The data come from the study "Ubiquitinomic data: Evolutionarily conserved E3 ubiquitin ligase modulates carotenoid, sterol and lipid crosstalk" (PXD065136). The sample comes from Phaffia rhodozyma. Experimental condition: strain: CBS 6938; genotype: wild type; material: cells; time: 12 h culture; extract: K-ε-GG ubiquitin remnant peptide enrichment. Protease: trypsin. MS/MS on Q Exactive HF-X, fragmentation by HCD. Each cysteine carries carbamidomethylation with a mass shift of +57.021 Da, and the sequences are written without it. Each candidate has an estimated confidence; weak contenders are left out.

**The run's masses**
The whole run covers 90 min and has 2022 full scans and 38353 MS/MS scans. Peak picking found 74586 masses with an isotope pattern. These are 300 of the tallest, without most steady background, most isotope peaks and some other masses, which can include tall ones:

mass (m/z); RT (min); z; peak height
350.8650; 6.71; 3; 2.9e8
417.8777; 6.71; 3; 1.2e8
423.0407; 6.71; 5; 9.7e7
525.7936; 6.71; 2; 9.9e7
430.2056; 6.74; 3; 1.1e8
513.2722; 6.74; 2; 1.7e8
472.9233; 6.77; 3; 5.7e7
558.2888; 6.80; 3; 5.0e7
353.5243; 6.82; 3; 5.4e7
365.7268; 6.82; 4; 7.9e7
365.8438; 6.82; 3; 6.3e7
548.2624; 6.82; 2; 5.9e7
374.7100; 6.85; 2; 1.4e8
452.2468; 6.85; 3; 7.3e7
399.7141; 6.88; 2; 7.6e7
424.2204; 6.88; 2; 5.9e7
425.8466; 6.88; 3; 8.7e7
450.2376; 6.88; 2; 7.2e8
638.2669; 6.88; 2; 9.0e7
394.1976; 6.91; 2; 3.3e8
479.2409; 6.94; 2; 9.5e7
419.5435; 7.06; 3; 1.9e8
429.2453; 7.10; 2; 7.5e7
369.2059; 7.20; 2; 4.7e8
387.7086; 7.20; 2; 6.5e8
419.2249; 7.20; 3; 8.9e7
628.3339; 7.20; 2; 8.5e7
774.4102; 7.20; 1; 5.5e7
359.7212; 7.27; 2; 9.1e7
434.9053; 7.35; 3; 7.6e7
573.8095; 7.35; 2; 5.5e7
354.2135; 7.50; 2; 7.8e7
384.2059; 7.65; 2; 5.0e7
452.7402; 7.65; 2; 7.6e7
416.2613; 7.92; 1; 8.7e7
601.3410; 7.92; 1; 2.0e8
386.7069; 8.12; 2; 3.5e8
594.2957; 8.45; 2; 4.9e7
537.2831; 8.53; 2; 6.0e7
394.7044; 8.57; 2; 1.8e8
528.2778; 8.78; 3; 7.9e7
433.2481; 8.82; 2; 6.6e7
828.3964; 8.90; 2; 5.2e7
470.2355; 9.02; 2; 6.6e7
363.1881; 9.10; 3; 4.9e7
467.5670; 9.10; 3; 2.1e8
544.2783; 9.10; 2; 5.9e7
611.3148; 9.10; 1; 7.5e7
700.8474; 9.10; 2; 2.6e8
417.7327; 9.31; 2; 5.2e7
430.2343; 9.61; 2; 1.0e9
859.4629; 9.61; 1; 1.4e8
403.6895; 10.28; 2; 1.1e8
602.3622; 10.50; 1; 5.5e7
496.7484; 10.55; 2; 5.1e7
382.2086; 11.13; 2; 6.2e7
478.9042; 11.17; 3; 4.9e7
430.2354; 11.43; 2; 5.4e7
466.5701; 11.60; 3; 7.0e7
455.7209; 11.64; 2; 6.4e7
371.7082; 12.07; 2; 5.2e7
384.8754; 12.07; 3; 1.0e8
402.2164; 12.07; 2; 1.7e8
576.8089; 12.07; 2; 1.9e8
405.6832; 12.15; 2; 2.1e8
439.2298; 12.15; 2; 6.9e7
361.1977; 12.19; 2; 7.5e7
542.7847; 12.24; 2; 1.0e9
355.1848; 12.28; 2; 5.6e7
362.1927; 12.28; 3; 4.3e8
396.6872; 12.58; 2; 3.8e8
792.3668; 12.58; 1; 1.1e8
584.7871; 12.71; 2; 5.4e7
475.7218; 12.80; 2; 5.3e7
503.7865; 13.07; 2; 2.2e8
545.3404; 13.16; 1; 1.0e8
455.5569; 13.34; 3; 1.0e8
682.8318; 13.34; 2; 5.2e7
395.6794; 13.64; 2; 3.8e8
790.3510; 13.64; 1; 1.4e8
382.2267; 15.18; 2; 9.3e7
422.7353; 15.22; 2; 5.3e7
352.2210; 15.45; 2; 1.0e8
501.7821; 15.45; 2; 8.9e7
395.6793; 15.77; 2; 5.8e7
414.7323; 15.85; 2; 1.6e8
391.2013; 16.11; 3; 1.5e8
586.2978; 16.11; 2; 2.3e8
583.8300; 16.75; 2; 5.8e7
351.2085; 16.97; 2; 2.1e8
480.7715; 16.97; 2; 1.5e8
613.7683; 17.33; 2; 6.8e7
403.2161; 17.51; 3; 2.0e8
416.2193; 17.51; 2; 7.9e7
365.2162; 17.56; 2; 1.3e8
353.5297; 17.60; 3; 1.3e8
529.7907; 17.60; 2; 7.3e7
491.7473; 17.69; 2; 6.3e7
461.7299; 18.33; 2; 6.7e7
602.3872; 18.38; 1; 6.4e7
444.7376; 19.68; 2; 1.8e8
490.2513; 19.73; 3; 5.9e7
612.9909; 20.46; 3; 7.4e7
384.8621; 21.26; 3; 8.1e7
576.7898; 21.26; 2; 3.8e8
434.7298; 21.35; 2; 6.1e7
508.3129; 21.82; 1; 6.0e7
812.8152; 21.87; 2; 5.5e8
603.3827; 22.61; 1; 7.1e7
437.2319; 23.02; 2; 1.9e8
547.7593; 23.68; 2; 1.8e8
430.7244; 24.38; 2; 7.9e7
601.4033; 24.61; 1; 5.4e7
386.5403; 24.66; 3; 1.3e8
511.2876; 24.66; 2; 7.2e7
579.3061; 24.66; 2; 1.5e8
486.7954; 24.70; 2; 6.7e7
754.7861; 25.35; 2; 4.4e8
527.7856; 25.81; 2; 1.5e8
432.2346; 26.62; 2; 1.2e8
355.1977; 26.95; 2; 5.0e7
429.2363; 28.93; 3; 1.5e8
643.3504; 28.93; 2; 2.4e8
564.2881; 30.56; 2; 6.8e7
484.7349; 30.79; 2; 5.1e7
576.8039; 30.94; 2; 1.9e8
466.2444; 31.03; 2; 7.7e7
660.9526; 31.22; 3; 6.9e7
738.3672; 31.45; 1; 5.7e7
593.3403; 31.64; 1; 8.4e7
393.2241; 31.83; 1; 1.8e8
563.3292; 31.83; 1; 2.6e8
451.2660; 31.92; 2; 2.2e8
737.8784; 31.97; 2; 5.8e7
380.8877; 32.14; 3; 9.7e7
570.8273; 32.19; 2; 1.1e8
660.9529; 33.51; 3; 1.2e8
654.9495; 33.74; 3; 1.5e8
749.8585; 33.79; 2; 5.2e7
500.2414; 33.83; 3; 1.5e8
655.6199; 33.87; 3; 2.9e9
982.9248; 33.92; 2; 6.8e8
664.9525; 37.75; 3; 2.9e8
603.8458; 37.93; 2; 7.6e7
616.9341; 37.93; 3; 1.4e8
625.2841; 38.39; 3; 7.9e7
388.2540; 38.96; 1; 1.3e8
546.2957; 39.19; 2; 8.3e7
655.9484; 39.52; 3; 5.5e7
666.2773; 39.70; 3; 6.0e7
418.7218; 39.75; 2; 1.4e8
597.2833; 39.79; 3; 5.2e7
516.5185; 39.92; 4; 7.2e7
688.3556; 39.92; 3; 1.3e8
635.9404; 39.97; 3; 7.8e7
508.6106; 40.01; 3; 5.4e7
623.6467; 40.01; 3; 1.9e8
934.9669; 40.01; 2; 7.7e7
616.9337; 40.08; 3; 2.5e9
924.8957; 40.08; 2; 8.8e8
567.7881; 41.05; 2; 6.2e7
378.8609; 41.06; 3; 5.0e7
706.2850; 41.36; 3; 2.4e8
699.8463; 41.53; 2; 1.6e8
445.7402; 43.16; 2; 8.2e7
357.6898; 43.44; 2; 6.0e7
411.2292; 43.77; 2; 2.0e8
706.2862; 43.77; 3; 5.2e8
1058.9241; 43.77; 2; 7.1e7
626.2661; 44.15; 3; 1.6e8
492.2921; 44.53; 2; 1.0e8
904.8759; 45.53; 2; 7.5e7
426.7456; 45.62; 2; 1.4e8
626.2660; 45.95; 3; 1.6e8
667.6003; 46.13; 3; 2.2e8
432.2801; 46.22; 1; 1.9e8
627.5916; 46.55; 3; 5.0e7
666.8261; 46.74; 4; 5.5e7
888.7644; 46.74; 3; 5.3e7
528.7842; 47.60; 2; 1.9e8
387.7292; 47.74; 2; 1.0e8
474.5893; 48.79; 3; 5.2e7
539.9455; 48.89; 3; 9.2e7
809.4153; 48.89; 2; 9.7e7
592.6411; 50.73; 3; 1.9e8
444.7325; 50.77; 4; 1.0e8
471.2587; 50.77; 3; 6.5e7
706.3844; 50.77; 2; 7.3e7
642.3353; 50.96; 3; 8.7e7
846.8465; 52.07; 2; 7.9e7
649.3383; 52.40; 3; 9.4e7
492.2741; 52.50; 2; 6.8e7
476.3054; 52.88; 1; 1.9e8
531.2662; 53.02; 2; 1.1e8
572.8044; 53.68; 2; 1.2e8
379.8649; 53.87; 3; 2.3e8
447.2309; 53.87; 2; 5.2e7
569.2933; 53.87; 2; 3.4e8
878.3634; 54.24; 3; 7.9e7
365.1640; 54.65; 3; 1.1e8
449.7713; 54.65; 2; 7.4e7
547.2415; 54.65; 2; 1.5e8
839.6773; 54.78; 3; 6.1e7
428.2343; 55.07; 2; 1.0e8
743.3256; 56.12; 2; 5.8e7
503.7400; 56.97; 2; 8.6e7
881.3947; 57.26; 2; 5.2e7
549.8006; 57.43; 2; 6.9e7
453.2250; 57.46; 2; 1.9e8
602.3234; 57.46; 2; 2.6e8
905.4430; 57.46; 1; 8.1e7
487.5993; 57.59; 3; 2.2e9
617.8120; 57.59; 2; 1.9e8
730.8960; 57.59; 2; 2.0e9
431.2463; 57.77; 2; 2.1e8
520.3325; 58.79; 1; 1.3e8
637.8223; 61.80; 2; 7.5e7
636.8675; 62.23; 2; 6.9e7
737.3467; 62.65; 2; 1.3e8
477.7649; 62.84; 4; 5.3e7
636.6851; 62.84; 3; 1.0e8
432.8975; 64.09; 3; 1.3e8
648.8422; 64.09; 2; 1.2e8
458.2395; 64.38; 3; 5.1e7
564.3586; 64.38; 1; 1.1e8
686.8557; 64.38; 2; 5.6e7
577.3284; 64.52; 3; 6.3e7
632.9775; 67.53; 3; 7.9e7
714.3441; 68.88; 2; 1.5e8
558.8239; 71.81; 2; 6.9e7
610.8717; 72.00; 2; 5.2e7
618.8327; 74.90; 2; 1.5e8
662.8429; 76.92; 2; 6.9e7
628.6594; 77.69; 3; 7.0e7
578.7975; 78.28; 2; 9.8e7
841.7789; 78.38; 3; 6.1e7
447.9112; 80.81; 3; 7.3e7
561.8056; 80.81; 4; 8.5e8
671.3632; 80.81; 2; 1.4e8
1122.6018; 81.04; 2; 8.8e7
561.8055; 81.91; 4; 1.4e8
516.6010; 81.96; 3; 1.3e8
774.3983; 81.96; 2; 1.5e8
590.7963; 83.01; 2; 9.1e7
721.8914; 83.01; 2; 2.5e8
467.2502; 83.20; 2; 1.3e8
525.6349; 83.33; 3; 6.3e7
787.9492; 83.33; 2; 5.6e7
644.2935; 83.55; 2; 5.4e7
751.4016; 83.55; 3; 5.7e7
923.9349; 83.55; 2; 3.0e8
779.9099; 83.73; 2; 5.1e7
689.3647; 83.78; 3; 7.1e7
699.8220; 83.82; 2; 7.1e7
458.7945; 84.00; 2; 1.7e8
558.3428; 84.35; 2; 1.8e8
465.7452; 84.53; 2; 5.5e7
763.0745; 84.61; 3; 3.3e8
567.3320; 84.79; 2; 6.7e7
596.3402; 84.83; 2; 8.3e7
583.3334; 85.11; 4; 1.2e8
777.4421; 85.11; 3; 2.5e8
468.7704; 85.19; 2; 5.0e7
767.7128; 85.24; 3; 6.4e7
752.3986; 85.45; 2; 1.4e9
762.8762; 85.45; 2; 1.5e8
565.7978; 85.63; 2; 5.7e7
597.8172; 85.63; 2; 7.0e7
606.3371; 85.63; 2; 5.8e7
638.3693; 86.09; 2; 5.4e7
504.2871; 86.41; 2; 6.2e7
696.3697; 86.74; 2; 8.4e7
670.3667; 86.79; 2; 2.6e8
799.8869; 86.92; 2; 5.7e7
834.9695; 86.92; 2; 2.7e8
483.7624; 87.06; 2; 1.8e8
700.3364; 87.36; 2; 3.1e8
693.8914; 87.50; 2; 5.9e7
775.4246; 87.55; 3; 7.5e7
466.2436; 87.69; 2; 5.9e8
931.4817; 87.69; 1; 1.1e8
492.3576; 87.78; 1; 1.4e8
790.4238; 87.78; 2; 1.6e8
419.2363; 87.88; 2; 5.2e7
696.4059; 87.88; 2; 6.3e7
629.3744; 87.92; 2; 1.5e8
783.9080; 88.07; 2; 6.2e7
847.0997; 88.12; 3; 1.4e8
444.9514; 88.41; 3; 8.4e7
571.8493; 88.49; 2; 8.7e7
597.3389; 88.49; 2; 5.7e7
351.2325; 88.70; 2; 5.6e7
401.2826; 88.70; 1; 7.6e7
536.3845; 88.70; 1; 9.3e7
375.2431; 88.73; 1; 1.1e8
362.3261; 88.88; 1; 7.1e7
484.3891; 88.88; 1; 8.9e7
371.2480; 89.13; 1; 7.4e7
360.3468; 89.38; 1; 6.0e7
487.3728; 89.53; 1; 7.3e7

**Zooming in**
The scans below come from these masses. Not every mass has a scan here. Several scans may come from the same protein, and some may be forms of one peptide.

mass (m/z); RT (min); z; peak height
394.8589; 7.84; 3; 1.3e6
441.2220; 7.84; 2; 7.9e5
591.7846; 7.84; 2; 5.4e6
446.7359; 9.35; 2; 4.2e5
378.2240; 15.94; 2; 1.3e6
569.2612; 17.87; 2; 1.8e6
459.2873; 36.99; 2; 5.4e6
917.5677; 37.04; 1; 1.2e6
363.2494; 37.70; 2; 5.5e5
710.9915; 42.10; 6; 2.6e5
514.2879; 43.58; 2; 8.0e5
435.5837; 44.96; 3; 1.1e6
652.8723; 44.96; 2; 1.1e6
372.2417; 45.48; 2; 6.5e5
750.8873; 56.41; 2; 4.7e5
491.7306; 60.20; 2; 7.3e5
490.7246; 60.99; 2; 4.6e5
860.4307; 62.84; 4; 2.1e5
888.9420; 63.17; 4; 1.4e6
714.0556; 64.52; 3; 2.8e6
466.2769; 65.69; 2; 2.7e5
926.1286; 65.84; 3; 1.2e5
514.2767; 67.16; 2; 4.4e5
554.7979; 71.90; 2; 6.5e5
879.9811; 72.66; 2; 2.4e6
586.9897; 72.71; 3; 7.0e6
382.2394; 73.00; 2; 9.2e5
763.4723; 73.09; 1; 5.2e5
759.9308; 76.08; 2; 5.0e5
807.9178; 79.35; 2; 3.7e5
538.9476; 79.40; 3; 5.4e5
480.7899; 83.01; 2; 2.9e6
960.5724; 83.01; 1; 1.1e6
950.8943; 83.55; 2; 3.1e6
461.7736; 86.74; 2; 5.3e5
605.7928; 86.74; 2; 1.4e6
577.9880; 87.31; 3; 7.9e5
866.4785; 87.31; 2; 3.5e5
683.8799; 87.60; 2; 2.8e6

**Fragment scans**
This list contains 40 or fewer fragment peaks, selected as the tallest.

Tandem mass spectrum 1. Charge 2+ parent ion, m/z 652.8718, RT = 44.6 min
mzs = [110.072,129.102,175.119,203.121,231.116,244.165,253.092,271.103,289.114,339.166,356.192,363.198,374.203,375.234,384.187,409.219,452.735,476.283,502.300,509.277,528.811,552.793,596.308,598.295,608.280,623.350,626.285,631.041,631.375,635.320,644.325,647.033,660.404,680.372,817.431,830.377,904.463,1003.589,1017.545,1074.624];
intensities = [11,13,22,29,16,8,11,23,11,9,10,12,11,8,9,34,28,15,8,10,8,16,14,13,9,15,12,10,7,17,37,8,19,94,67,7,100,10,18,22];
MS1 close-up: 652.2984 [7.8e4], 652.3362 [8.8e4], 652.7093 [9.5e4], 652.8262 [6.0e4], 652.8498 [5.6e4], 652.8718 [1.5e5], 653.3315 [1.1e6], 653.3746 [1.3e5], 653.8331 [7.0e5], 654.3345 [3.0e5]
Labelled peaks:
175.12,y1
203.12,a2
231.12,b2
375.23,y3
409.22,b7 2+
502.30,y8 2+
509.28,b9 2+
528.81,y9-H2O 2+
660.40,y6
817.43,b7
1003.59,y8
1017.55,b9
1074.62,y9
Ranking:
#1 MVATK(+114.04)TALSIR 0.99
Protein: Nucleolar protein 58 (A0A0F7SHJ1, Phaffia rhodozyma)
Looks chimeric with: GGSSLSHGFLTSR (2+), giving b4 289.11, y3 363.20, y4 476.28, y5 623.35, b7 626.29, y6 680.37, b9 830.38, y8 904.46

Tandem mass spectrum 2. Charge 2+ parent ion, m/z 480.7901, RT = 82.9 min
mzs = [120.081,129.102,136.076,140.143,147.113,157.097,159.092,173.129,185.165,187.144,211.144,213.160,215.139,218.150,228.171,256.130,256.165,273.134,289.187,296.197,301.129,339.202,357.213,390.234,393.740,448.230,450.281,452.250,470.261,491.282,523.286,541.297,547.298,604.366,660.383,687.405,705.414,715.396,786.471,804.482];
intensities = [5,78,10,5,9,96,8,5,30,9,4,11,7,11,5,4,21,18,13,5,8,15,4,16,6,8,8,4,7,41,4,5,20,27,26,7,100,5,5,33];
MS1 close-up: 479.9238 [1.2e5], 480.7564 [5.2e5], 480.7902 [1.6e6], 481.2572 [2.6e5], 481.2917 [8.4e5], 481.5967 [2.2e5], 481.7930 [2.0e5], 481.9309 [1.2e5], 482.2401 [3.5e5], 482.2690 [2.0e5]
Labelled peaks:
129.10,a1
147.11,y1
157.10,b1
187.14,internal TL-CO
215.14,internal TL
218.15,y2
228.17,a2
256.17,b2
289.19,y3
339.20,b3-H2O
357.21,b3
390.23,y4
393.74,y8-H2O 2+
491.28,y5
604.37,y6
687.41,y7-H2O
705.41,y7
786.47,y8-H2O
804.48,y8
Ranking:
#1 (+43.01)-LVTLTTAAK 0.85
Protein: 60s acidic ribosomal protein p1 (A0A0F7SMX6, Phaffia rhodozyma)

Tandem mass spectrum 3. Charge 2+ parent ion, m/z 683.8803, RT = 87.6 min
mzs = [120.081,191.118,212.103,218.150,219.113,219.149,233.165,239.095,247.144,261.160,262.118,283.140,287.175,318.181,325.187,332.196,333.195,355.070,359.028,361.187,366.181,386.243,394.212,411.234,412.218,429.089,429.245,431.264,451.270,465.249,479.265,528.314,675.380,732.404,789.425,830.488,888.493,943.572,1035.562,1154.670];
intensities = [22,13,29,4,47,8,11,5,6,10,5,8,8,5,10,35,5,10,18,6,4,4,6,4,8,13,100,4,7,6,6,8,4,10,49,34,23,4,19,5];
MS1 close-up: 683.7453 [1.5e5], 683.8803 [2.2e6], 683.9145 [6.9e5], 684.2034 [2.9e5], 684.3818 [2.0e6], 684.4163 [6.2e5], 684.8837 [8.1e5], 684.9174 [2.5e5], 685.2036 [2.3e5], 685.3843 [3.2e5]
Labelled peaks:
120.08,Imm-F
191.12,a2
212.10,internal PN
218.15,y2
219.11,b2
219.15,internal FV-CO
233.17,internal IF-CO
247.14,internal FV
261.16,internal IF
262.12,internal GGF
283.14,internal PNA
332.20,b3
361.19,internal FVGG
411.23,y4-H2O
412.22,y4-NH3
429.25,y4
431.26,internal AIFV
451.27,a4
479.27,b4
528.31,y5
675.38,y6
732.40,y7
789.43,y8
888.49,y9
1035.56,b10
Ranking:
#1 FAIFVGGFVPNAK 0.99
Protein: Phospholipase/carboxyhydrolase (A0A0F7SUK0, Phaffia rhodozyma)

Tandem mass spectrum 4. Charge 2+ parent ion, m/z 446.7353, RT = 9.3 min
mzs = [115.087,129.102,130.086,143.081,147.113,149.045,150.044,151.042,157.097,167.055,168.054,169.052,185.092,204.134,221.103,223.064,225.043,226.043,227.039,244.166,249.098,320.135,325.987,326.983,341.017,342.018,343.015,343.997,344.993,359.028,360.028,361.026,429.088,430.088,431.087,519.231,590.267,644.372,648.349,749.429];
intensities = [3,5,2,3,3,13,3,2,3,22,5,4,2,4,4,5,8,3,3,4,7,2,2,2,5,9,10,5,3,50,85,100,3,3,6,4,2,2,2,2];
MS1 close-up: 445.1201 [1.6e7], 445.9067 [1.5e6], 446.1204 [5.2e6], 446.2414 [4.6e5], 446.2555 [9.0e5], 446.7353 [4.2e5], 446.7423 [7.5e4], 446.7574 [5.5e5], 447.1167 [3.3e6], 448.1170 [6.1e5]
Labelled peaks:
129.10,y1-H2O
130.09,y1-NH3
147.11,y1
204.13,y2
221.10,a2
249.10,b2
320.14,b3
519.23,b5
590.27,b6
644.37,y7
Ranking:
#1 (-17.03)-QHAQAAVGK 0.90
Protein: Mitochondrial carrier protein (A0A0F7SNF4, Phaffia rhodozyma)

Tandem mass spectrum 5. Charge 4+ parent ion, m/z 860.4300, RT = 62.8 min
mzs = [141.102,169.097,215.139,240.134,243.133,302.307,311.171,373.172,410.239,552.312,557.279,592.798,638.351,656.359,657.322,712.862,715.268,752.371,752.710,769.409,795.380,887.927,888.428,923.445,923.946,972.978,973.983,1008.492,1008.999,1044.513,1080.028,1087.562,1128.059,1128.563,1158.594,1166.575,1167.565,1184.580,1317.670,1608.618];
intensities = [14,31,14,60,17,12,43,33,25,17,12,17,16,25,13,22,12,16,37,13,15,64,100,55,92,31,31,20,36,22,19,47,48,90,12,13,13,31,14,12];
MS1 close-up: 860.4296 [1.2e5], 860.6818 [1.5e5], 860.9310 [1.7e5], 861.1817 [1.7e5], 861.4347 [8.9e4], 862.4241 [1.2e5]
Labelled peaks:
215.14,a2
240.13,internal AAP
243.13,b2
311.17,internal AAPA
410.24,internal PAAAV
638.35,b6-H2O
656.36,b6
752.37,y24 3+
752.71,y24 3+ isotope
795.38,y15 2+
887.93,y18 2+
888.43,y18 2+ isotope
923.45,y19 2+
923.95,y19 2+ isotope
972.98,y20 2+
1008.49,y21 2+
1009.00,y21 2+ isotope
1087.56,y9
1128.06,y24 2+
1128.56,y24 2+ isotope
1158.59,y10
1166.58,b14-H2O
1167.57,b14-NH3
1184.58,b14
Ranking:
#1 ELLSNVGSGAGGAAPAAAVAGGASADASAPAEEKKEEK 0.90
Protein: 60s acidic ribosomal protein p1 (A0A0F7SMX6, Phaffia rhodozyma)

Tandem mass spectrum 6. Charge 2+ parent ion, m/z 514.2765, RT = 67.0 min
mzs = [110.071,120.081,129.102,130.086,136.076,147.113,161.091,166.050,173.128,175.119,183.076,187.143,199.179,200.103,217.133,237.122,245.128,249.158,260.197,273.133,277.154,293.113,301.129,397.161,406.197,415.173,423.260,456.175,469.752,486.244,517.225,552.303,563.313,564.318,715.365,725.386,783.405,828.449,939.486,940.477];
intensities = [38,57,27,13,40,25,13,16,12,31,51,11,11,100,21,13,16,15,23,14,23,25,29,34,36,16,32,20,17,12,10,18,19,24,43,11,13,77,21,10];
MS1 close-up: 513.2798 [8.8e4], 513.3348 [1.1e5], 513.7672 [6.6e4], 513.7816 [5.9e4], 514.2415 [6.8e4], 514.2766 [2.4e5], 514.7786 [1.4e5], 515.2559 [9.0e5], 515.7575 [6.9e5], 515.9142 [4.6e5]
Labelled peaks:
129.10,y1-H2O
130.09,y1-NH3
136.08,Imm-Y
147.11,y1
183.08,b2-NH3
200.10,b2
249.16,internal LY-CO
260.20,y2
277.15,internal LY
293.11,internal YE
406.20,internal LYE
423.26,y3
456.18,internal YEY
469.75,y7-H2O 2+
552.30,y4
715.37,y5
828.45,y6
939.49,y7-NH3
Ranking:
#1 AQLYEYLK 0.99
Protein: Nucleolar protein 58 (A0A0F7SHJ1, Phaffia rhodozyma)

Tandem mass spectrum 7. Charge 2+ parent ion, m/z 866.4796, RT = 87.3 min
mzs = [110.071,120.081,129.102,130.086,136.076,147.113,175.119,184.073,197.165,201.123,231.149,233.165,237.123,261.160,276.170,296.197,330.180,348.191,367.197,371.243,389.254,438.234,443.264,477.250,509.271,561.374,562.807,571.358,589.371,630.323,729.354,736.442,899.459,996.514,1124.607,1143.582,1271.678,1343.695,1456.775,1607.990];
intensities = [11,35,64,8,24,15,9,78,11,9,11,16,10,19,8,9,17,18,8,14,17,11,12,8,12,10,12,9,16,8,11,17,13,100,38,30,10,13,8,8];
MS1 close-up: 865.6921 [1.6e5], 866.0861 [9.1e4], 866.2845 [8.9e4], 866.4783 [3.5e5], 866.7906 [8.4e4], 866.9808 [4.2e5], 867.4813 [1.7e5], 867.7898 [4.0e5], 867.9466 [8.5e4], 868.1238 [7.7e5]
Labelled peaks:
120.08,Imm-F
129.10,y1-H2O
130.09,y1-NH3
136.08,Imm-Y
147.11,y1
201.12,internal LS
233.17,internal FL-CO
261.16,internal FL
276.17,b2
330.18,internal FLS-H2O
348.19,internal FLS
367.20,y3
371.24,b3-H2O
389.25,b3
438.23,y4
509.27,y5
561.37,a5
571.36,b5-H2O
589.37,b5
729.35,y7
736.44,b6
899.46,y9
996.51,y10
1143.58,y11
1343.70,y13
1456.78,y14
Ranking:
#1 KFLSLFPGLGYAAGYK 0.99
Protein: Mitochondrial carrier protein (A0A0F7SNF4, Phaffia rhodozyma)

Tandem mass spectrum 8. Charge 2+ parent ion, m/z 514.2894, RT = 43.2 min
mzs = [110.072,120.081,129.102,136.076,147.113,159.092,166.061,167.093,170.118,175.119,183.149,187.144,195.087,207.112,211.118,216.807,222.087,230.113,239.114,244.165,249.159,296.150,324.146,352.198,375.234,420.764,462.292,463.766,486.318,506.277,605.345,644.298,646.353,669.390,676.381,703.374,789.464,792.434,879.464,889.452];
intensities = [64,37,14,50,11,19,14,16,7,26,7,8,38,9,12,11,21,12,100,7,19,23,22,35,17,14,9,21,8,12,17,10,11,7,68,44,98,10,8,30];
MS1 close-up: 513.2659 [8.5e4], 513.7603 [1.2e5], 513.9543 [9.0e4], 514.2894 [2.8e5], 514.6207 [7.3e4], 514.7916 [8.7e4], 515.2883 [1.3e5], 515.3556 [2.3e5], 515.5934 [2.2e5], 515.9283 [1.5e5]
Labelled peaks:
110.07,Imm-H
175.12,y1
211.12,a2
239.11,b2
352.20,b3
463.77,y8 2+
506.28,y4
605.35,y5
676.38,y6
789.46,y7
Ranking:
#1 THLAVLMSR 0.99
Protein: Uncharacterized protein (A0A0F7SMY6, Phaffia rhodozyma)
Looks chimeric with: HWGVGDSLR (2+), giving b2 324.15, y3 375.23, y6 646.35, y7 703.37, y8 889.45

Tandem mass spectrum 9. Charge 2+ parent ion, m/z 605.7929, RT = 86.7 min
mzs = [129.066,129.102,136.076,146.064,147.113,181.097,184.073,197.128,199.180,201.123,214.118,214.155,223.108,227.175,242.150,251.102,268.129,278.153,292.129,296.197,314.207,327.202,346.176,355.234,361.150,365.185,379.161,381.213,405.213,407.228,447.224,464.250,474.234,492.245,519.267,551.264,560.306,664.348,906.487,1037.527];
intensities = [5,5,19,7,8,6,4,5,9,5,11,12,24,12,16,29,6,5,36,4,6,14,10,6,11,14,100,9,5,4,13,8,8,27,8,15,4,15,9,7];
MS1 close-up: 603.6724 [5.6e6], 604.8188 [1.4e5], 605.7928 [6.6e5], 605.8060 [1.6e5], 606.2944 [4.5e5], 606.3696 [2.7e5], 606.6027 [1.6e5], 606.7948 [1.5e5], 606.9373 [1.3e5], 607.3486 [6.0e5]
Labelled peaks:
129.10,y1-H2O
146.06,a1
147.11,y1
278.15,y2
365.19,y3
519.27,y7 2+
551.26,y4
664.35,y5
906.49,y6
1037.53,y7
Ranking:
#1 (+42.01)-MMK(+114.04)IWSMK 0.99
Protein: NEDD8-conjugating enzyme UBC12 (A0A0F7SGA8, Phaffia rhodozyma)

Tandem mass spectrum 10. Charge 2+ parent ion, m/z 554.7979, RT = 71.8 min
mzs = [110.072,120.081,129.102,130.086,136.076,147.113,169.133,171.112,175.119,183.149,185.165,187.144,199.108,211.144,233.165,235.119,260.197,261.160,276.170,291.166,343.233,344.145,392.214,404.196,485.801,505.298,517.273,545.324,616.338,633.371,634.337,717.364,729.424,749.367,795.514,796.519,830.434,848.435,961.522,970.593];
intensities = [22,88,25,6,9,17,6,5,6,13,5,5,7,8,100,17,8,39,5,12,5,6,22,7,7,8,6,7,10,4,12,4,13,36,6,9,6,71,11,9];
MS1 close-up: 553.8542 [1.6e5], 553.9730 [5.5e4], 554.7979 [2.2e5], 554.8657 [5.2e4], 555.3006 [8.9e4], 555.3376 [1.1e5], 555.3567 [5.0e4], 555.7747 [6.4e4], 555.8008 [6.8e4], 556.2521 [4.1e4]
Labelled peaks:
120.08,Imm-F
129.10,y1-H2O
130.09,y1-NH3
147.11,y1
233.17,a2
261.16,b2
291.17,y3
344.15,internal VDE
392.21,y4
505.30,y5
634.34,y6
749.37,y7
848.44,y8
961.52,y9
Ranking:
#1 FLVDEITGSK 0.99
Protein: Nucleolar protein 58 (A0A0F7SHJ1, Phaffia rhodozyma)

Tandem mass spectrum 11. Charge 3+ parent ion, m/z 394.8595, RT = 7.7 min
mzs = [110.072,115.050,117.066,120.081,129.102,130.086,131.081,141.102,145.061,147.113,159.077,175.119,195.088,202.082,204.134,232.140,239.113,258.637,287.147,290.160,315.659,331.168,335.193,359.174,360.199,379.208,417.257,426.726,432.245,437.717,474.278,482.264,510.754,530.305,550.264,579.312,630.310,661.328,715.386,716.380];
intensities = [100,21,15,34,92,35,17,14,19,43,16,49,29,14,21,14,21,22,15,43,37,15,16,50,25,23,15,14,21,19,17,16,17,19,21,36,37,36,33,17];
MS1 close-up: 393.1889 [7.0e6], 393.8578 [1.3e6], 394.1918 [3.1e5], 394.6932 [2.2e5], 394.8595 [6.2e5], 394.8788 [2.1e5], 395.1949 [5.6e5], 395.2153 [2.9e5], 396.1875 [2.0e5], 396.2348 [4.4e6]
Labelled peaks:
110.07,Imm-H
120.08,Imm-F
129.10,y1-H2O
130.09,y1-NH3
147.11,y1
202.08,b2
290.16,y5 2+
335.19,y3
482.26,y4
579.31,y5
716.38,y6
Ranking:
#1 SNQHHPFSTK 0.99
Protein: Uncharacterized protein (A0A0F7SMY6, Phaffia rhodozyma)

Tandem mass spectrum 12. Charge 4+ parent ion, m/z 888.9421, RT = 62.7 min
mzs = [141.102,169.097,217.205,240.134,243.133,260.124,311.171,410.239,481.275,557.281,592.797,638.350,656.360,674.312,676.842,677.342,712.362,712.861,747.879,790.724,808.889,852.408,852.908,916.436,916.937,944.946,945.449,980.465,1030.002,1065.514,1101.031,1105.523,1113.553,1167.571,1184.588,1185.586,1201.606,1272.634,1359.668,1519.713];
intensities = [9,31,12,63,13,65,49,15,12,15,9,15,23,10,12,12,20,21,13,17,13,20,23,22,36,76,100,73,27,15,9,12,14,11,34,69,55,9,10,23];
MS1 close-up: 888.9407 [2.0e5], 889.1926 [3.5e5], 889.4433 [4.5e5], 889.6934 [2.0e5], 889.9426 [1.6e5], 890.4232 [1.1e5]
Labelled peaks:
141.10,internal AP-CO
169.10,internal AP
240.13,internal AAP
243.13,b2
311.17,internal AAPA
410.24,internal PAAAV
481.28,internal PAAAVA
592.80,y9-NH3 2+
638.35,b6-H2O
656.36,b6
808.89,y14 2+
852.41,y15 2+
852.91,y15 2+ isotope
916.44,y17 2+
916.94,y17 2+ isotope
944.95,y18 2+
945.45,y18 2+ isotope
980.47,y19 2+
1030.00,y20 2+
1065.51,y21 2+
1101.03,y22 2+
1113.55,b13
1167.57,b14-NH3
1184.59,b14
1201.61,y9
1272.63,y10
1359.67,y11
Ranking:
#1 ELLSNVGSGAGGAAPAAAVAGGASADASAPAEEK(+114.04)KEEK 0.45
#2 ELLSNVGSGAGGAAPAAAVAGGASADASAPAEEKK(+114.04)EEK 0.40
The doubt is over which residue is modified.
Protein: 60s acidic ribosomal protein p1 (A0A0F7SMX6, Phaffia rhodozyma)

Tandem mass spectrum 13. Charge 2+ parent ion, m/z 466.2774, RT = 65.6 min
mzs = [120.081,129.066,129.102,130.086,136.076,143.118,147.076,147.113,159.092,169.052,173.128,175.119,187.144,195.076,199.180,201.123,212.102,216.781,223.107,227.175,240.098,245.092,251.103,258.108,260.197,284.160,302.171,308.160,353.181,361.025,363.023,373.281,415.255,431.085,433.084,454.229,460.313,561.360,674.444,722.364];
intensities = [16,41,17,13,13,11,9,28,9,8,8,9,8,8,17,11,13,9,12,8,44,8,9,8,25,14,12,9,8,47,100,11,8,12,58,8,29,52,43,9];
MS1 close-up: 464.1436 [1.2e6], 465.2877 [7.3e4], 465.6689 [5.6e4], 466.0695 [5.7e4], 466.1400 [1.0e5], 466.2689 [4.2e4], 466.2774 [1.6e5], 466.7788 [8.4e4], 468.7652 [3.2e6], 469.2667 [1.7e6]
Labelled peaks:
129.10,y1-H2O
130.09,y1-NH3
147.11,y1
240.10,b2-H2O
258.11,b2
260.20,y2
284.16,internal LTS-H2O
302.17,internal LTS
353.18,b3-H2O
373.28,y3
415.26,internal LTSL
454.23,b4-H2O
460.31,y4
561.36,y5
674.44,y6
Ranking:
#1 EQLTSLLK 0.99
Protein: Nucleolar protein 58 (A0A0F7SHJ1, Phaffia rhodozyma)

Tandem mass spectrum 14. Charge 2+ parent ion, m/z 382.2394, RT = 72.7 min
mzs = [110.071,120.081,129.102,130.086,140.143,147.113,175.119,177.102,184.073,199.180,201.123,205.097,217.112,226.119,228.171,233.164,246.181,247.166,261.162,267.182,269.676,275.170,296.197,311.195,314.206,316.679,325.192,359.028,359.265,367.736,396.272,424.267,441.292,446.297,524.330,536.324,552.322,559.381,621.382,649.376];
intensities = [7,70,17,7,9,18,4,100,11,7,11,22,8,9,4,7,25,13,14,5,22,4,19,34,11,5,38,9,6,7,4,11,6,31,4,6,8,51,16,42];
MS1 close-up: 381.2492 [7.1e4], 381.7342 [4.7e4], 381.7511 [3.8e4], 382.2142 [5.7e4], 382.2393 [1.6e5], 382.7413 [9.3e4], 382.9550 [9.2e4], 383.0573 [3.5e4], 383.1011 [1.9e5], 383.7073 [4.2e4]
Labelled peaks:
120.08,Imm-F
129.10,y1-H2O
130.09,y1-NH3
147.11,y1
177.10,a2
201.12,internal LS
205.10,b2
228.17,y2-H2O
246.18,y2
296.20,internal LSI-H2O
314.21,internal LSI
359.27,y3
446.30,y4
559.38,y5
Ranking:
#1 GFLSIVK 0.99
Protein: Mitochondrial carrier protein (A0A0F7SNF4, Phaffia rhodozyma)

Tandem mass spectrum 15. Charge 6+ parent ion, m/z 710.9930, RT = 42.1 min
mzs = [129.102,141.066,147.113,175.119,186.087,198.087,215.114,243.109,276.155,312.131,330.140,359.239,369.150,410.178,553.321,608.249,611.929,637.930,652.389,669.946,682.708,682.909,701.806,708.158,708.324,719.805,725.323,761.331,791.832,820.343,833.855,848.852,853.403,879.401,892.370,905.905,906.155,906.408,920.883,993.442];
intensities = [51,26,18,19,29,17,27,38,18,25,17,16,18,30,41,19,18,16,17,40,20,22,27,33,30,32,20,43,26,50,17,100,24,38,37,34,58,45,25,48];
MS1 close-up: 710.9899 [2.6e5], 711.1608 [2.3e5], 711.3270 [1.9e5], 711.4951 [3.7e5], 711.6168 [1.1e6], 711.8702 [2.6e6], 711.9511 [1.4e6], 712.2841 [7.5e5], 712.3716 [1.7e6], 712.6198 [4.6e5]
Labelled peaks: no ion series assigned
Ranking: no confident match

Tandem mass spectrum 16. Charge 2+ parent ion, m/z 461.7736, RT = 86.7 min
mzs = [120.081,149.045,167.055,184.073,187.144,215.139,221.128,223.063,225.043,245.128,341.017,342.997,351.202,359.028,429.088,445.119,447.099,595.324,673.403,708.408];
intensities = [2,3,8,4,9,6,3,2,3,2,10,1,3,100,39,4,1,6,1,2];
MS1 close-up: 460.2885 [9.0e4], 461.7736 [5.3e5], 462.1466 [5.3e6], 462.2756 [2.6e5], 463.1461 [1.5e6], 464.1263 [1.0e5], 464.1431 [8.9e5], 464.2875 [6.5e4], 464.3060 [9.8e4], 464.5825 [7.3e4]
Labelled peaks:
120.08,Imm-F
187.14,a2
215.14,b2
351.20,y3
595.32,y5
708.41,y6
Ranking:
#1 TLIPFFGK 0.65
Protein: Mitochondrial carrier protein (A0A0F7SNF4, Phaffia rhodozyma), if the peptide is right

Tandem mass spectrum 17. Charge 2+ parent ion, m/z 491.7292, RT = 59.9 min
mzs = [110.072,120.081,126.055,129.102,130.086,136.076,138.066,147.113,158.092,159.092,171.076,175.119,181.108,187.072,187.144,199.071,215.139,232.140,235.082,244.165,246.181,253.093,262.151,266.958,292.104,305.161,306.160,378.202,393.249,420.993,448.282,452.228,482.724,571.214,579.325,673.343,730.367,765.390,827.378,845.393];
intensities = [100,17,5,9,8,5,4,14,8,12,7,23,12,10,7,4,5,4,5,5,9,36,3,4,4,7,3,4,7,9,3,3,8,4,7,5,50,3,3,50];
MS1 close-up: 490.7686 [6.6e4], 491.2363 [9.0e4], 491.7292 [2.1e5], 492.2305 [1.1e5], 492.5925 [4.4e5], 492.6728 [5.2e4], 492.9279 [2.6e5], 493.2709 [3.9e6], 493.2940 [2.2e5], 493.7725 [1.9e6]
Labelled peaks:
110.07,Imm-H
120.08,Imm-F
158.09,y1-NH3
175.12,y1
235.08,b2-H2O
253.09,b2
292.10,b3-H2O
305.16,y2-NH3
452.23,y3-NH3
482.72,parent-H2O 2+
673.34,y5
730.37,y6
827.38,y7-H2O
845.39,y7
Ranking:
#1 HDGGFFFR 0.99
Protein: Mitochondrial carrier protein (A0A0F7SNF4, Phaffia rhodozyma)

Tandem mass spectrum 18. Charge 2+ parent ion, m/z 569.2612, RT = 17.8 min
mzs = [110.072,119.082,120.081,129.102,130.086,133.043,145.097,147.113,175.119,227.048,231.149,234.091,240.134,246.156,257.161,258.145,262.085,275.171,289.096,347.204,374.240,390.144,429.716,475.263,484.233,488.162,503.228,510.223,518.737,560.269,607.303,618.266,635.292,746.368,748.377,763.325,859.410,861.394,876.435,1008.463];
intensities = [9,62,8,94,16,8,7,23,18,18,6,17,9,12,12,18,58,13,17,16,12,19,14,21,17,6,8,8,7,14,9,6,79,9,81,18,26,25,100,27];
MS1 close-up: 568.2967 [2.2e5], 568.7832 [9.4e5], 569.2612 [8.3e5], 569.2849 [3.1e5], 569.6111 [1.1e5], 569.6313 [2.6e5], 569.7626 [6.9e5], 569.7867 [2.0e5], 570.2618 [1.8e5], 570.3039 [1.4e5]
Labelled peaks:
133.04,Imm-C(cam)
175.12,y1
234.09,a2
246.16,y2
262.09,b2
289.10,internal CQ
347.20,y3
390.14,b3
429.72,y7-H2O 2+
475.26,y4
503.23,b4
510.22,y8-NH3 2+
518.74,y8 2+
618.27,y5-NH3
635.29,y5
748.38,y6
859.41,y7-NH3
876.44,y7
Ranking:
#1 TCQLCQTAR 0.99
Protein: Cytoplasmic tRNA 2-thiolation protein 1 (NCS6, A0A0F7SGQ5, Phaffia rhodozyma)
Looks chimeric with: KFDEQDVQK (2+), giving y1 147.11, y2 275.17, y3 374.24, y6 746.37, b6 763.33, y7 861.39, y8 1008.46

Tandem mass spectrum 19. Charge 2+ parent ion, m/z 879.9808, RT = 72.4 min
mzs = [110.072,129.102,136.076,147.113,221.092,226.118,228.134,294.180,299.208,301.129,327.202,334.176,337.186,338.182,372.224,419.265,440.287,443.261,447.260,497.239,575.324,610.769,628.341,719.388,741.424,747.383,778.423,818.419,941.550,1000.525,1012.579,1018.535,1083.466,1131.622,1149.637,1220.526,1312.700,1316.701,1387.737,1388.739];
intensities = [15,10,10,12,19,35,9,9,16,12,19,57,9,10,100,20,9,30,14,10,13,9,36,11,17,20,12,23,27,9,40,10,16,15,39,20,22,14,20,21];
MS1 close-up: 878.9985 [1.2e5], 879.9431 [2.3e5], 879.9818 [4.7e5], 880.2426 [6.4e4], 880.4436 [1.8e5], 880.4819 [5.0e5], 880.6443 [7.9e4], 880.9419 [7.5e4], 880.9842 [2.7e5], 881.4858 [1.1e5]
Labelled peaks:
110.07,Imm-H
129.10,y1-H2O
136.08,Imm-Y
147.11,y1
221.09,b2
226.12,internal PQ
301.13,internal YH
334.18,b3
372.22,y3
419.27,a4
443.26,y4
447.26,b4
575.32,y11 2+
628.34,y6
719.39,a6
741.42,y7
747.38,b6
818.42,b7
941.55,y9
1000.53,b9-H2O
1012.58,y10
1018.54,b9
1131.62,b10
1149.64,y11
1312.70,y12
1316.70,b12
1387.74,b13
1388.74,b13 isotope
Ranking:
#1 YGLIYHASLIGQAPQK 0.99
Protein: Nucleolar protein 58 (A0A0F7SHJ1, Phaffia rhodozyma)
Looks chimeric with: LGGVLVHSNWCGGQFK (2+), giving b3 228.13, y2 294.18, b4 327.20, b5 440.29, y9 1083.47, y10 1220.53

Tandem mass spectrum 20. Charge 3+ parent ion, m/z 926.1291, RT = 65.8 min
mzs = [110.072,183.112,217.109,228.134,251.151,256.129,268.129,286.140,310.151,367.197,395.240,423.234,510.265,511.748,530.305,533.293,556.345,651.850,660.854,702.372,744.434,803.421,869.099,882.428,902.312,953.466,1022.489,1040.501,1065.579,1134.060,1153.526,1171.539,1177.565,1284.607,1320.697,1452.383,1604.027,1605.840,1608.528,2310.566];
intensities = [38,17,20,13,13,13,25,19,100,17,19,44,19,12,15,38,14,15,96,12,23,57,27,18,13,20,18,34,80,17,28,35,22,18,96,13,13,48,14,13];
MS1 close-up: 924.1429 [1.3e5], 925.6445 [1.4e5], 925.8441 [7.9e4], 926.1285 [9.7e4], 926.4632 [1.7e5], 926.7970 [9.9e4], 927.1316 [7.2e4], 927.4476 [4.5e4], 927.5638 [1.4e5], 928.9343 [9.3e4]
Labelled peaks: no ion series assigned
Ranking: unknown

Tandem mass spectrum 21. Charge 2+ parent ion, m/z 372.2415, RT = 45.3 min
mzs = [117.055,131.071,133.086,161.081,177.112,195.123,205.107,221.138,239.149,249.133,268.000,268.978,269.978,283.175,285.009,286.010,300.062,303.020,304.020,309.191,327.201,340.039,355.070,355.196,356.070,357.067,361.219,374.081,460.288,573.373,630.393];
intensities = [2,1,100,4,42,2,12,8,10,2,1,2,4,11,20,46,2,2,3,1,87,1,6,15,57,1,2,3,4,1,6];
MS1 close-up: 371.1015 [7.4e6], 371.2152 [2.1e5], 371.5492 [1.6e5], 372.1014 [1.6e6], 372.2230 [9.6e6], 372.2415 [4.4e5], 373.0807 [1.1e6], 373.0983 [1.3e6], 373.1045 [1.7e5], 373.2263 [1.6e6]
Labelled peaks:
361.22,y3
460.29,y4
573.37,y5
630.39,y6
Ranking:
#1 LGIVSVR 0.90
Protein: Nucleolar protein 58 (A0A0F7SHJ1, Phaffia rhodozyma)

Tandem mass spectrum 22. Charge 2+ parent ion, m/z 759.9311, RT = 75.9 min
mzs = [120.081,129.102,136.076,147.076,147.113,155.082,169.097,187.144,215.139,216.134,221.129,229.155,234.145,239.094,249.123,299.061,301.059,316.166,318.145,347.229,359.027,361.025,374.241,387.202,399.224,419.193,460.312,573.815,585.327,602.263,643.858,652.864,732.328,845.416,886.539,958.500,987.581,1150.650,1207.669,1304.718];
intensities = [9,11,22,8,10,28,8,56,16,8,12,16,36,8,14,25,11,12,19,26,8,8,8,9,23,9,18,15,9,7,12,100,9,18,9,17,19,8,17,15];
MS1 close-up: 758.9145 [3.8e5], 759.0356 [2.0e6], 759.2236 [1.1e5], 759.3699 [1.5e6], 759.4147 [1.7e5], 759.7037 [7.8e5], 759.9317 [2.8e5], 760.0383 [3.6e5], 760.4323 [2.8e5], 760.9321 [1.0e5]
Labelled peaks:
129.10,y1-H2O
136.08,Imm-Y
147.11,y1
155.08,internal PG
187.14,a2
215.14,b2
216.13,y2-H2O
234.15,y2
318.15,internal PGY
347.23,y3
419.19,internal PGYT
460.31,y4
643.86,y12-H2O 2+
652.86,y12 2+
886.54,y8
987.58,y9
1150.65,y10
1207.67,y11
1304.72,y12
Ranking:
#1 TLPGYTQNAIILSK 0.99
Protein: Phospholipase/carboxyhydrolase (A0A0F7SUK0, Phaffia rhodozyma)

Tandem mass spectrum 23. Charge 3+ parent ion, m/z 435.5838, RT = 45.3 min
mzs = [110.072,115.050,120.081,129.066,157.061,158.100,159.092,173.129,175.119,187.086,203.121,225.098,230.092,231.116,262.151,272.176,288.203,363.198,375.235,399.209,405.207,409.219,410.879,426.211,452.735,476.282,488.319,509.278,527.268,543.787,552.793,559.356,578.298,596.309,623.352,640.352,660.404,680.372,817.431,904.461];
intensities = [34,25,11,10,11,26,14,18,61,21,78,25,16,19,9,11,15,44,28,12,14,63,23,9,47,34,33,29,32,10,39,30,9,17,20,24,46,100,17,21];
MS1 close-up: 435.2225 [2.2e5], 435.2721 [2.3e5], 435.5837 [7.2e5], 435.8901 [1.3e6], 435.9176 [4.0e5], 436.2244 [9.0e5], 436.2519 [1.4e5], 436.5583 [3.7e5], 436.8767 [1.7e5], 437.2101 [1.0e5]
Same neutral mass as scan 1, at another charge. The peaks in common include scan 1's b2, b7, b7 2+, b9 2+, y1, y3 and y6.
Labelled peaks:
175.12,y1
203.12,a2
231.12,b2
288.20,y2
375.24,y3
409.22,b7 2+
488.32,y4
509.28,b9 2+
559.36,y5
660.40,y6
817.43,b7
Ranking:
#1 MVATK(+114.04)TALSIR 0.99
Protein: Nucleolar protein 58 (A0A0F7SHJ1, Phaffia rhodozyma)

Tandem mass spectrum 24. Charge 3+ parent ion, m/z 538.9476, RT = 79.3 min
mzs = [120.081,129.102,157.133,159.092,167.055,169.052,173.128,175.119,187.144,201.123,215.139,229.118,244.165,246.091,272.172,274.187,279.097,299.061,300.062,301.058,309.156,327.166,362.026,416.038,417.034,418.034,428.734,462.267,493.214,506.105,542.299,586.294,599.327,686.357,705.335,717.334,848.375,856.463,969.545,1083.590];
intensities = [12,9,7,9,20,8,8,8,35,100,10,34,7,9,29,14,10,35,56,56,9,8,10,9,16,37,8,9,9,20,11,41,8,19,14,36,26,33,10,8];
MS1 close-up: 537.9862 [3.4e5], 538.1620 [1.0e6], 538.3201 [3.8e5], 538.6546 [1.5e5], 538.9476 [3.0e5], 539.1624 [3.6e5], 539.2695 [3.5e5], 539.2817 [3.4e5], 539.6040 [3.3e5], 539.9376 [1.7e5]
Labelled peaks:
175.12,y1
201.12,a2
229.12,b2
428.73,y8 2+
462.27,y4
542.30,y10 2+
599.33,y5
686.36,y6
856.46,y8
969.55,y9
1083.59,y10
Ranking:
#1 DLATMNLGLSHSLSR 0.99
Protein: Nucleolar protein 58 (A0A0F7SHJ1, Phaffia rhodozyma)

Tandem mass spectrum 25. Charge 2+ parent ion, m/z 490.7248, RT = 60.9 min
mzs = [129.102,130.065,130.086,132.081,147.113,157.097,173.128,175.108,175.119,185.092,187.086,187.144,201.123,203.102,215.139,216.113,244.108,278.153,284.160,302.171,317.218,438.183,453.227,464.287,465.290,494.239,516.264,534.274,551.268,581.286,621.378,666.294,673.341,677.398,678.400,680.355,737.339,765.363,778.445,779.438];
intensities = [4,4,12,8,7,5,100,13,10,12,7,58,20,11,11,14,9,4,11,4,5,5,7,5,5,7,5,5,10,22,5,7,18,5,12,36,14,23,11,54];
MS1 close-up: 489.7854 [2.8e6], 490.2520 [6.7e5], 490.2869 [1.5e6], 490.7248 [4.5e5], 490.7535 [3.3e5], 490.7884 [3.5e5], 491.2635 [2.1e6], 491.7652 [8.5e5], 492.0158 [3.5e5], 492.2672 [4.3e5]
Labelled peaks:
175.12,y1
216.11,a2
244.11,b2
494.24,y4
673.34,y6-CH4SO
737.34,y6
Ranking:
#1 GWGWTM(+15.99)AR 0.90
Protein: Mitochondrial carrier protein (A0A0F7SNF4, Phaffia rhodozyma)
Looks chimeric with: TIVDLCMK (2+), giving y1 147.11, b2 215.14, y2 278.15, y3 438.18, y4 551.27, y5 666.29, y6 765.36

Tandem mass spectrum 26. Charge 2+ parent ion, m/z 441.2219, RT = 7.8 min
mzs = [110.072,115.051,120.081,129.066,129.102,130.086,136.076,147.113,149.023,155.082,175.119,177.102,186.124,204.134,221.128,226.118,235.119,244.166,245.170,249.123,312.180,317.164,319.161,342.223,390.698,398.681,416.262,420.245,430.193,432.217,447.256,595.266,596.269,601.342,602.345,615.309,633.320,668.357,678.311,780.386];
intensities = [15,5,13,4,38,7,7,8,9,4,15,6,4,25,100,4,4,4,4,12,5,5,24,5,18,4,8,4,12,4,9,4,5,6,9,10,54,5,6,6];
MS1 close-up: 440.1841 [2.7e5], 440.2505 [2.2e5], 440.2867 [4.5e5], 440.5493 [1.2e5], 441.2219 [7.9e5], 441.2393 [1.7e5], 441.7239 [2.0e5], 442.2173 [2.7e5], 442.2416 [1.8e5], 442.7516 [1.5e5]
Labelled peaks:
120.08,Imm-F
129.10,y1-H2O
130.09,y1-NH3
147.11,y1
186.12,y2-H2O
204.13,y2
221.13,a2
249.12,b2
317.16,y6 2+
319.16,y3
390.70,y7 2+
430.19,internal GEKN(+0.98)
432.22,parent-H2O 2+
447.26,y4
615.31,y6-H2O
633.32,y6
678.31,b6
780.39,y7
Ranking:
#1 TFGEKN(+0.98)GK 0.99
Protein: Mitochondrial carrier protein (A0A0F7SNF4, Phaffia rhodozyma)

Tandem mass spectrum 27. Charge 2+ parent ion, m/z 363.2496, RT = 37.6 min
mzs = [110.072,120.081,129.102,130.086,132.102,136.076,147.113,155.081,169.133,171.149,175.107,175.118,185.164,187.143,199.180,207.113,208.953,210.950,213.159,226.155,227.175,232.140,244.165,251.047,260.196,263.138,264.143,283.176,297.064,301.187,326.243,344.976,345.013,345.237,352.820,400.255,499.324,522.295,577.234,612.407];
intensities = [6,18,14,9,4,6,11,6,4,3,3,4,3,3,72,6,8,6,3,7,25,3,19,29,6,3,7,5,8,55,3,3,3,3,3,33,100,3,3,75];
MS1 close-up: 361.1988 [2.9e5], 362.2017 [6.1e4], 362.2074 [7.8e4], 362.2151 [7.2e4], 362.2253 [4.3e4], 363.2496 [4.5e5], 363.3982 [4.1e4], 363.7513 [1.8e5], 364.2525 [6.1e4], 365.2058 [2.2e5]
Labelled peaks:
129.10,y1-H2O
130.09,y1-NH3
147.11,y1
155.08,internal GP
185.16,internal LV-CO
199.18,a2
213.16,internal LV
226.16,y2-H2O
227.18,b2
244.17,y2
283.18,y3-H2O
301.19,y3
326.24,b3
400.26,y4
499.32,y5
612.41,y6
Ranking:
#1 ILVVGPK 0.99
Protein: Mitochondrial carrier protein (A0A0F7SNF4, Phaffia rhodozyma)

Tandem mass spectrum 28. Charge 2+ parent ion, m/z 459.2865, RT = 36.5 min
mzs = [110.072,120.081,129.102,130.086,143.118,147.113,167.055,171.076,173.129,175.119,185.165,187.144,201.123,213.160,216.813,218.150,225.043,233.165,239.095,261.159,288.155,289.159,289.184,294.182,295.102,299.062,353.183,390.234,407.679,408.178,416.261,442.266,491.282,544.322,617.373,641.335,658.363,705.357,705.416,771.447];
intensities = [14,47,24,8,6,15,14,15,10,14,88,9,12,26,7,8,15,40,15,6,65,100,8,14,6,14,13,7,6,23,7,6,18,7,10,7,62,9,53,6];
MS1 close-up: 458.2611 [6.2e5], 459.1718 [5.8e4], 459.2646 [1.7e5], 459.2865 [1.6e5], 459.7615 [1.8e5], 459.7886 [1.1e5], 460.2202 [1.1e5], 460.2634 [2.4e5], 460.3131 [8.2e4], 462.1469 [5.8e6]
Against scan 2, the neutral mass is about 43.01 Da lighter. The peaks in common include that scan's y1, y2, y3, y4, y5 and y7. Shifted by that mass: scan 2's b2 to 213.16.
Labelled peaks:
129.10,y1-H2O
130.09,y1-NH3
147.11,y1
185.17,a2
201.12,y2-NH3
213.16,b2
218.15,y2
289.18,y3
390.23,y4
491.28,y5
705.42,y7
Ranking:
#1 LVTLTTAAK 0.99
Protein: 60s acidic ribosomal protein p1 (A0A0F7SMX6, Phaffia rhodozyma)
Looks chimeric with: FINQLQR (2+), giving y1 175.12, b2 261.16, y3 416.26, y4 544.32, y5 658.36, y6 771.45

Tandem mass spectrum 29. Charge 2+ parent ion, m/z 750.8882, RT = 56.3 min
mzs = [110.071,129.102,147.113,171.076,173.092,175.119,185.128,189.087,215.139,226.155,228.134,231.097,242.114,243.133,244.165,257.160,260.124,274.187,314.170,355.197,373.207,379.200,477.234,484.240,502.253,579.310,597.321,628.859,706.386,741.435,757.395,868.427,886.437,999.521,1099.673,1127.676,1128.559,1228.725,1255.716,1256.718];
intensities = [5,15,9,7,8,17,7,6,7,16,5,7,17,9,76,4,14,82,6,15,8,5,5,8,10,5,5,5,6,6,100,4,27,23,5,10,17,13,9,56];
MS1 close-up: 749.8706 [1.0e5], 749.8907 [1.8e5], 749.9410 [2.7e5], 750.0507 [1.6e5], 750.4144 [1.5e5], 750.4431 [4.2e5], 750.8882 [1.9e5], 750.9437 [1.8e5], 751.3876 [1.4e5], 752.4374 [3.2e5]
Labelled peaks:
171.08,b2-H2O
175.12,y1
185.13,internal AL
189.09,b2
215.14,internal LE-CO
228.13,internal AVG
242.11,b3-H2O
243.13,internal LE
260.12,b3
314.17,internal ALE
355.20,b4-H2O
373.21,b4
379.20,y8 2+
484.24,b5-H2O
502.25,b5
597.32,b6-H2O
757.40,y8
868.43,y9-H2O
886.44,y9
999.52,y10
1128.56,y11
Ranking:
#1 TSALELEPGSNAVGR 0.99
Protein: Cytoplasmic tRNA 2-thiolation protein 1 (NCS6, A0A0F7SGQ5, Phaffia rhodozyma)

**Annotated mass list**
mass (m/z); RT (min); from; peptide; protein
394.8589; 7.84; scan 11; SNQHHPFSTK; Uncharacterized protein (A0A0F7SMY6)
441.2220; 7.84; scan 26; TFGEKN(+0.98)GK; Mitochondrial carrier protein (A0A0F7SNF4)
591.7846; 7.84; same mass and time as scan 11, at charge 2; SNQHHPFSTK; Uncharacterized protein (A0A0F7SMY6)
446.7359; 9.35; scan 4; (-17.03)-QHAQAAVGK; Mitochondrial carrier protein (A0A0F7SNF4)
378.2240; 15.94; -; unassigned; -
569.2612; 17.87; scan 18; TCQLCQTAR; NCS6
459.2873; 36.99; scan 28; LVTLTTAAK; 60s acidic ribosomal protein p1 (A0A0F7SMX6)
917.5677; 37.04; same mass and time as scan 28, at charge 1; LVTLTTAAK; 60s acidic ribosomal protein p1 (A0A0F7SMX6)
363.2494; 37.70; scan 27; ILVVGPK; Mitochondrial carrier protein (A0A0F7SNF4)
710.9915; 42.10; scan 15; unassigned; -
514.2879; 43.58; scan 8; THLAVLMSR; Uncharacterized protein (A0A0F7SMY6)
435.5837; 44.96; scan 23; MVATK(+114.04)TALSIR; Nucleolar protein 58 (A0A0F7SHJ1)
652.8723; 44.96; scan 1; MVATK(+114.04)TALSIR; Nucleolar protein 58 (A0A0F7SHJ1)
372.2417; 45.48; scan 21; LGIVSVR; Nucleolar protein 58 (A0A0F7SHJ1)
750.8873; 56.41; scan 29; TSALELEPGSNAVGR; NCS6
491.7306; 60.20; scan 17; HDGGFFFR; Mitochondrial carrier protein (A0A0F7SNF4)
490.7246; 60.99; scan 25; GWGWTM(+15.99)AR; Mitochondrial carrier protein (A0A0F7SNF4)
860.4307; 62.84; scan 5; ELLSNVGSGAGGAAPAAAVAGGASADASAPAEEKKEEK; 60s acidic ribosomal protein p1 (A0A0F7SMX6)
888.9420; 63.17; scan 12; ELLSNVGSGAGGAAPAAAVAGGASADASAPAEEK(+114.04)KEEK (site uncertain); 60s acidic ribosomal protein p1 (A0A0F7SMX6)
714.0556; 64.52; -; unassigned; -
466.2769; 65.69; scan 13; EQLTSLLK; Nucleolar protein 58 (A0A0F7SHJ1)
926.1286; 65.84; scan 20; unassigned; -
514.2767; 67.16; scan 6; AQLYEYLK; Nucleolar protein 58 (A0A0F7SHJ1)
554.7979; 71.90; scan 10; FLVDEITGSK; Nucleolar protein 58 (A0A0F7SHJ1)
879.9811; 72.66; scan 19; YGLIYHASLIGQAPQK; Nucleolar protein 58 (A0A0F7SHJ1)
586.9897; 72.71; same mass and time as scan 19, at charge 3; YGLIYHASLIGQAPQK; Nucleolar protein 58 (A0A0F7SHJ1)
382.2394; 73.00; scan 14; GFLSIVK; Mitochondrial carrier protein (A0A0F7SNF4)
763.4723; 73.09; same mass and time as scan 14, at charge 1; GFLSIVK; Mitochondrial carrier protein (A0A0F7SNF4)
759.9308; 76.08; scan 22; TLPGYTQNAIILSK; Phospholipase/carboxyhydrolase (A0A0F7SUK0)
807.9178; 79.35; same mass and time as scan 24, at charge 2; DLATMNLGLSHSLSR; Nucleolar protein 58 (A0A0F7SHJ1)
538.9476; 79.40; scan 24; DLATMNLGLSHSLSR; Nucleolar protein 58 (A0A0F7SHJ1)
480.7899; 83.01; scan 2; (+43.01)-LVTLTTAAK; 60s acidic ribosomal protein p1 (A0A0F7SMX6)
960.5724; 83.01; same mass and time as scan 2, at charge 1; (+43.01)-LVTLTTAAK; 60s acidic ribosomal protein p1 (A0A0F7SMX6)
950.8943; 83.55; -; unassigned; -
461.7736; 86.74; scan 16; TLIPFFGK (uncertain); Mitochondrial carrier protein (A0A0F7SNF4), if the peptide is right
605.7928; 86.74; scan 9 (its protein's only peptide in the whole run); (+42.01)-MMK(+114.04)IWSMK; NEDD8-conjugating enzyme UBC12 (A0A0F7SGA8) (rests on one peptide)
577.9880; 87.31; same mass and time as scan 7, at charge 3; KFLSLFPGLGYAAGYK; Mitochondrial carrier protein (A0A0F7SNF4)
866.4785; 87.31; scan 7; KFLSLFPGLGYAAGYK; Mitochondrial carrier protein (A0A0F7SNF4)
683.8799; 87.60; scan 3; FAIFVGGFVPNAK; Phospholipase/carboxyhydrolase (A0A0F7SUK0)

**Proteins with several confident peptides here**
- Scans 1, 6, 10, 13, 19, 21, 23 and 24: 7 peptides of Nucleolar protein 58 (A0A0F7SHJ1, Phaffia rhodozyma). These scans cover residues 74-83, 128-135, 141-155, 276-283, 345-360, 368-378 and 415-421 of its 538 residues.
- Scans 2, 5, 12 and 28: 2 peptides of 60s acidic ribosomal protein p1 (A0A0F7SMX6, Phaffia rhodozyma). These scans cover residues 25-33 and 55-92 of its 109 residues.
- Scans 3 and 22: 2 peptides of Phospholipase/carboxyhydrolase (A0A0F7SUK0, Phaffia rhodozyma). These scans cover residues 5-18 and 145-157 of its 264 residues.
- Scans 4, 7, 14, 17, 25, 26 and 27: 7 peptides of Mitochondrial carrier protein (A0A0F7SNF4, Phaffia rhodozyma). These scans cover residues 59-83, 104-119, 158-164, 173-180 and 273-279 of its 298 residues. Scan 16 may belong here too.
- Scans 8 and 11: 2 peptides of Uncharacterized protein (A0A0F7SMY6, Phaffia rhodozyma). These scans cover residues 178-186 and 853-862 of its 933 residues.
- Scans 18 and 29: 2 peptides of Cytoplasmic tRNA 2-thiolation protein 1 (NCS6, A0A0F7SGQ5, Phaffia rhodozyma). These scans cover residues 5-13 and 385-399 of its 404 residues.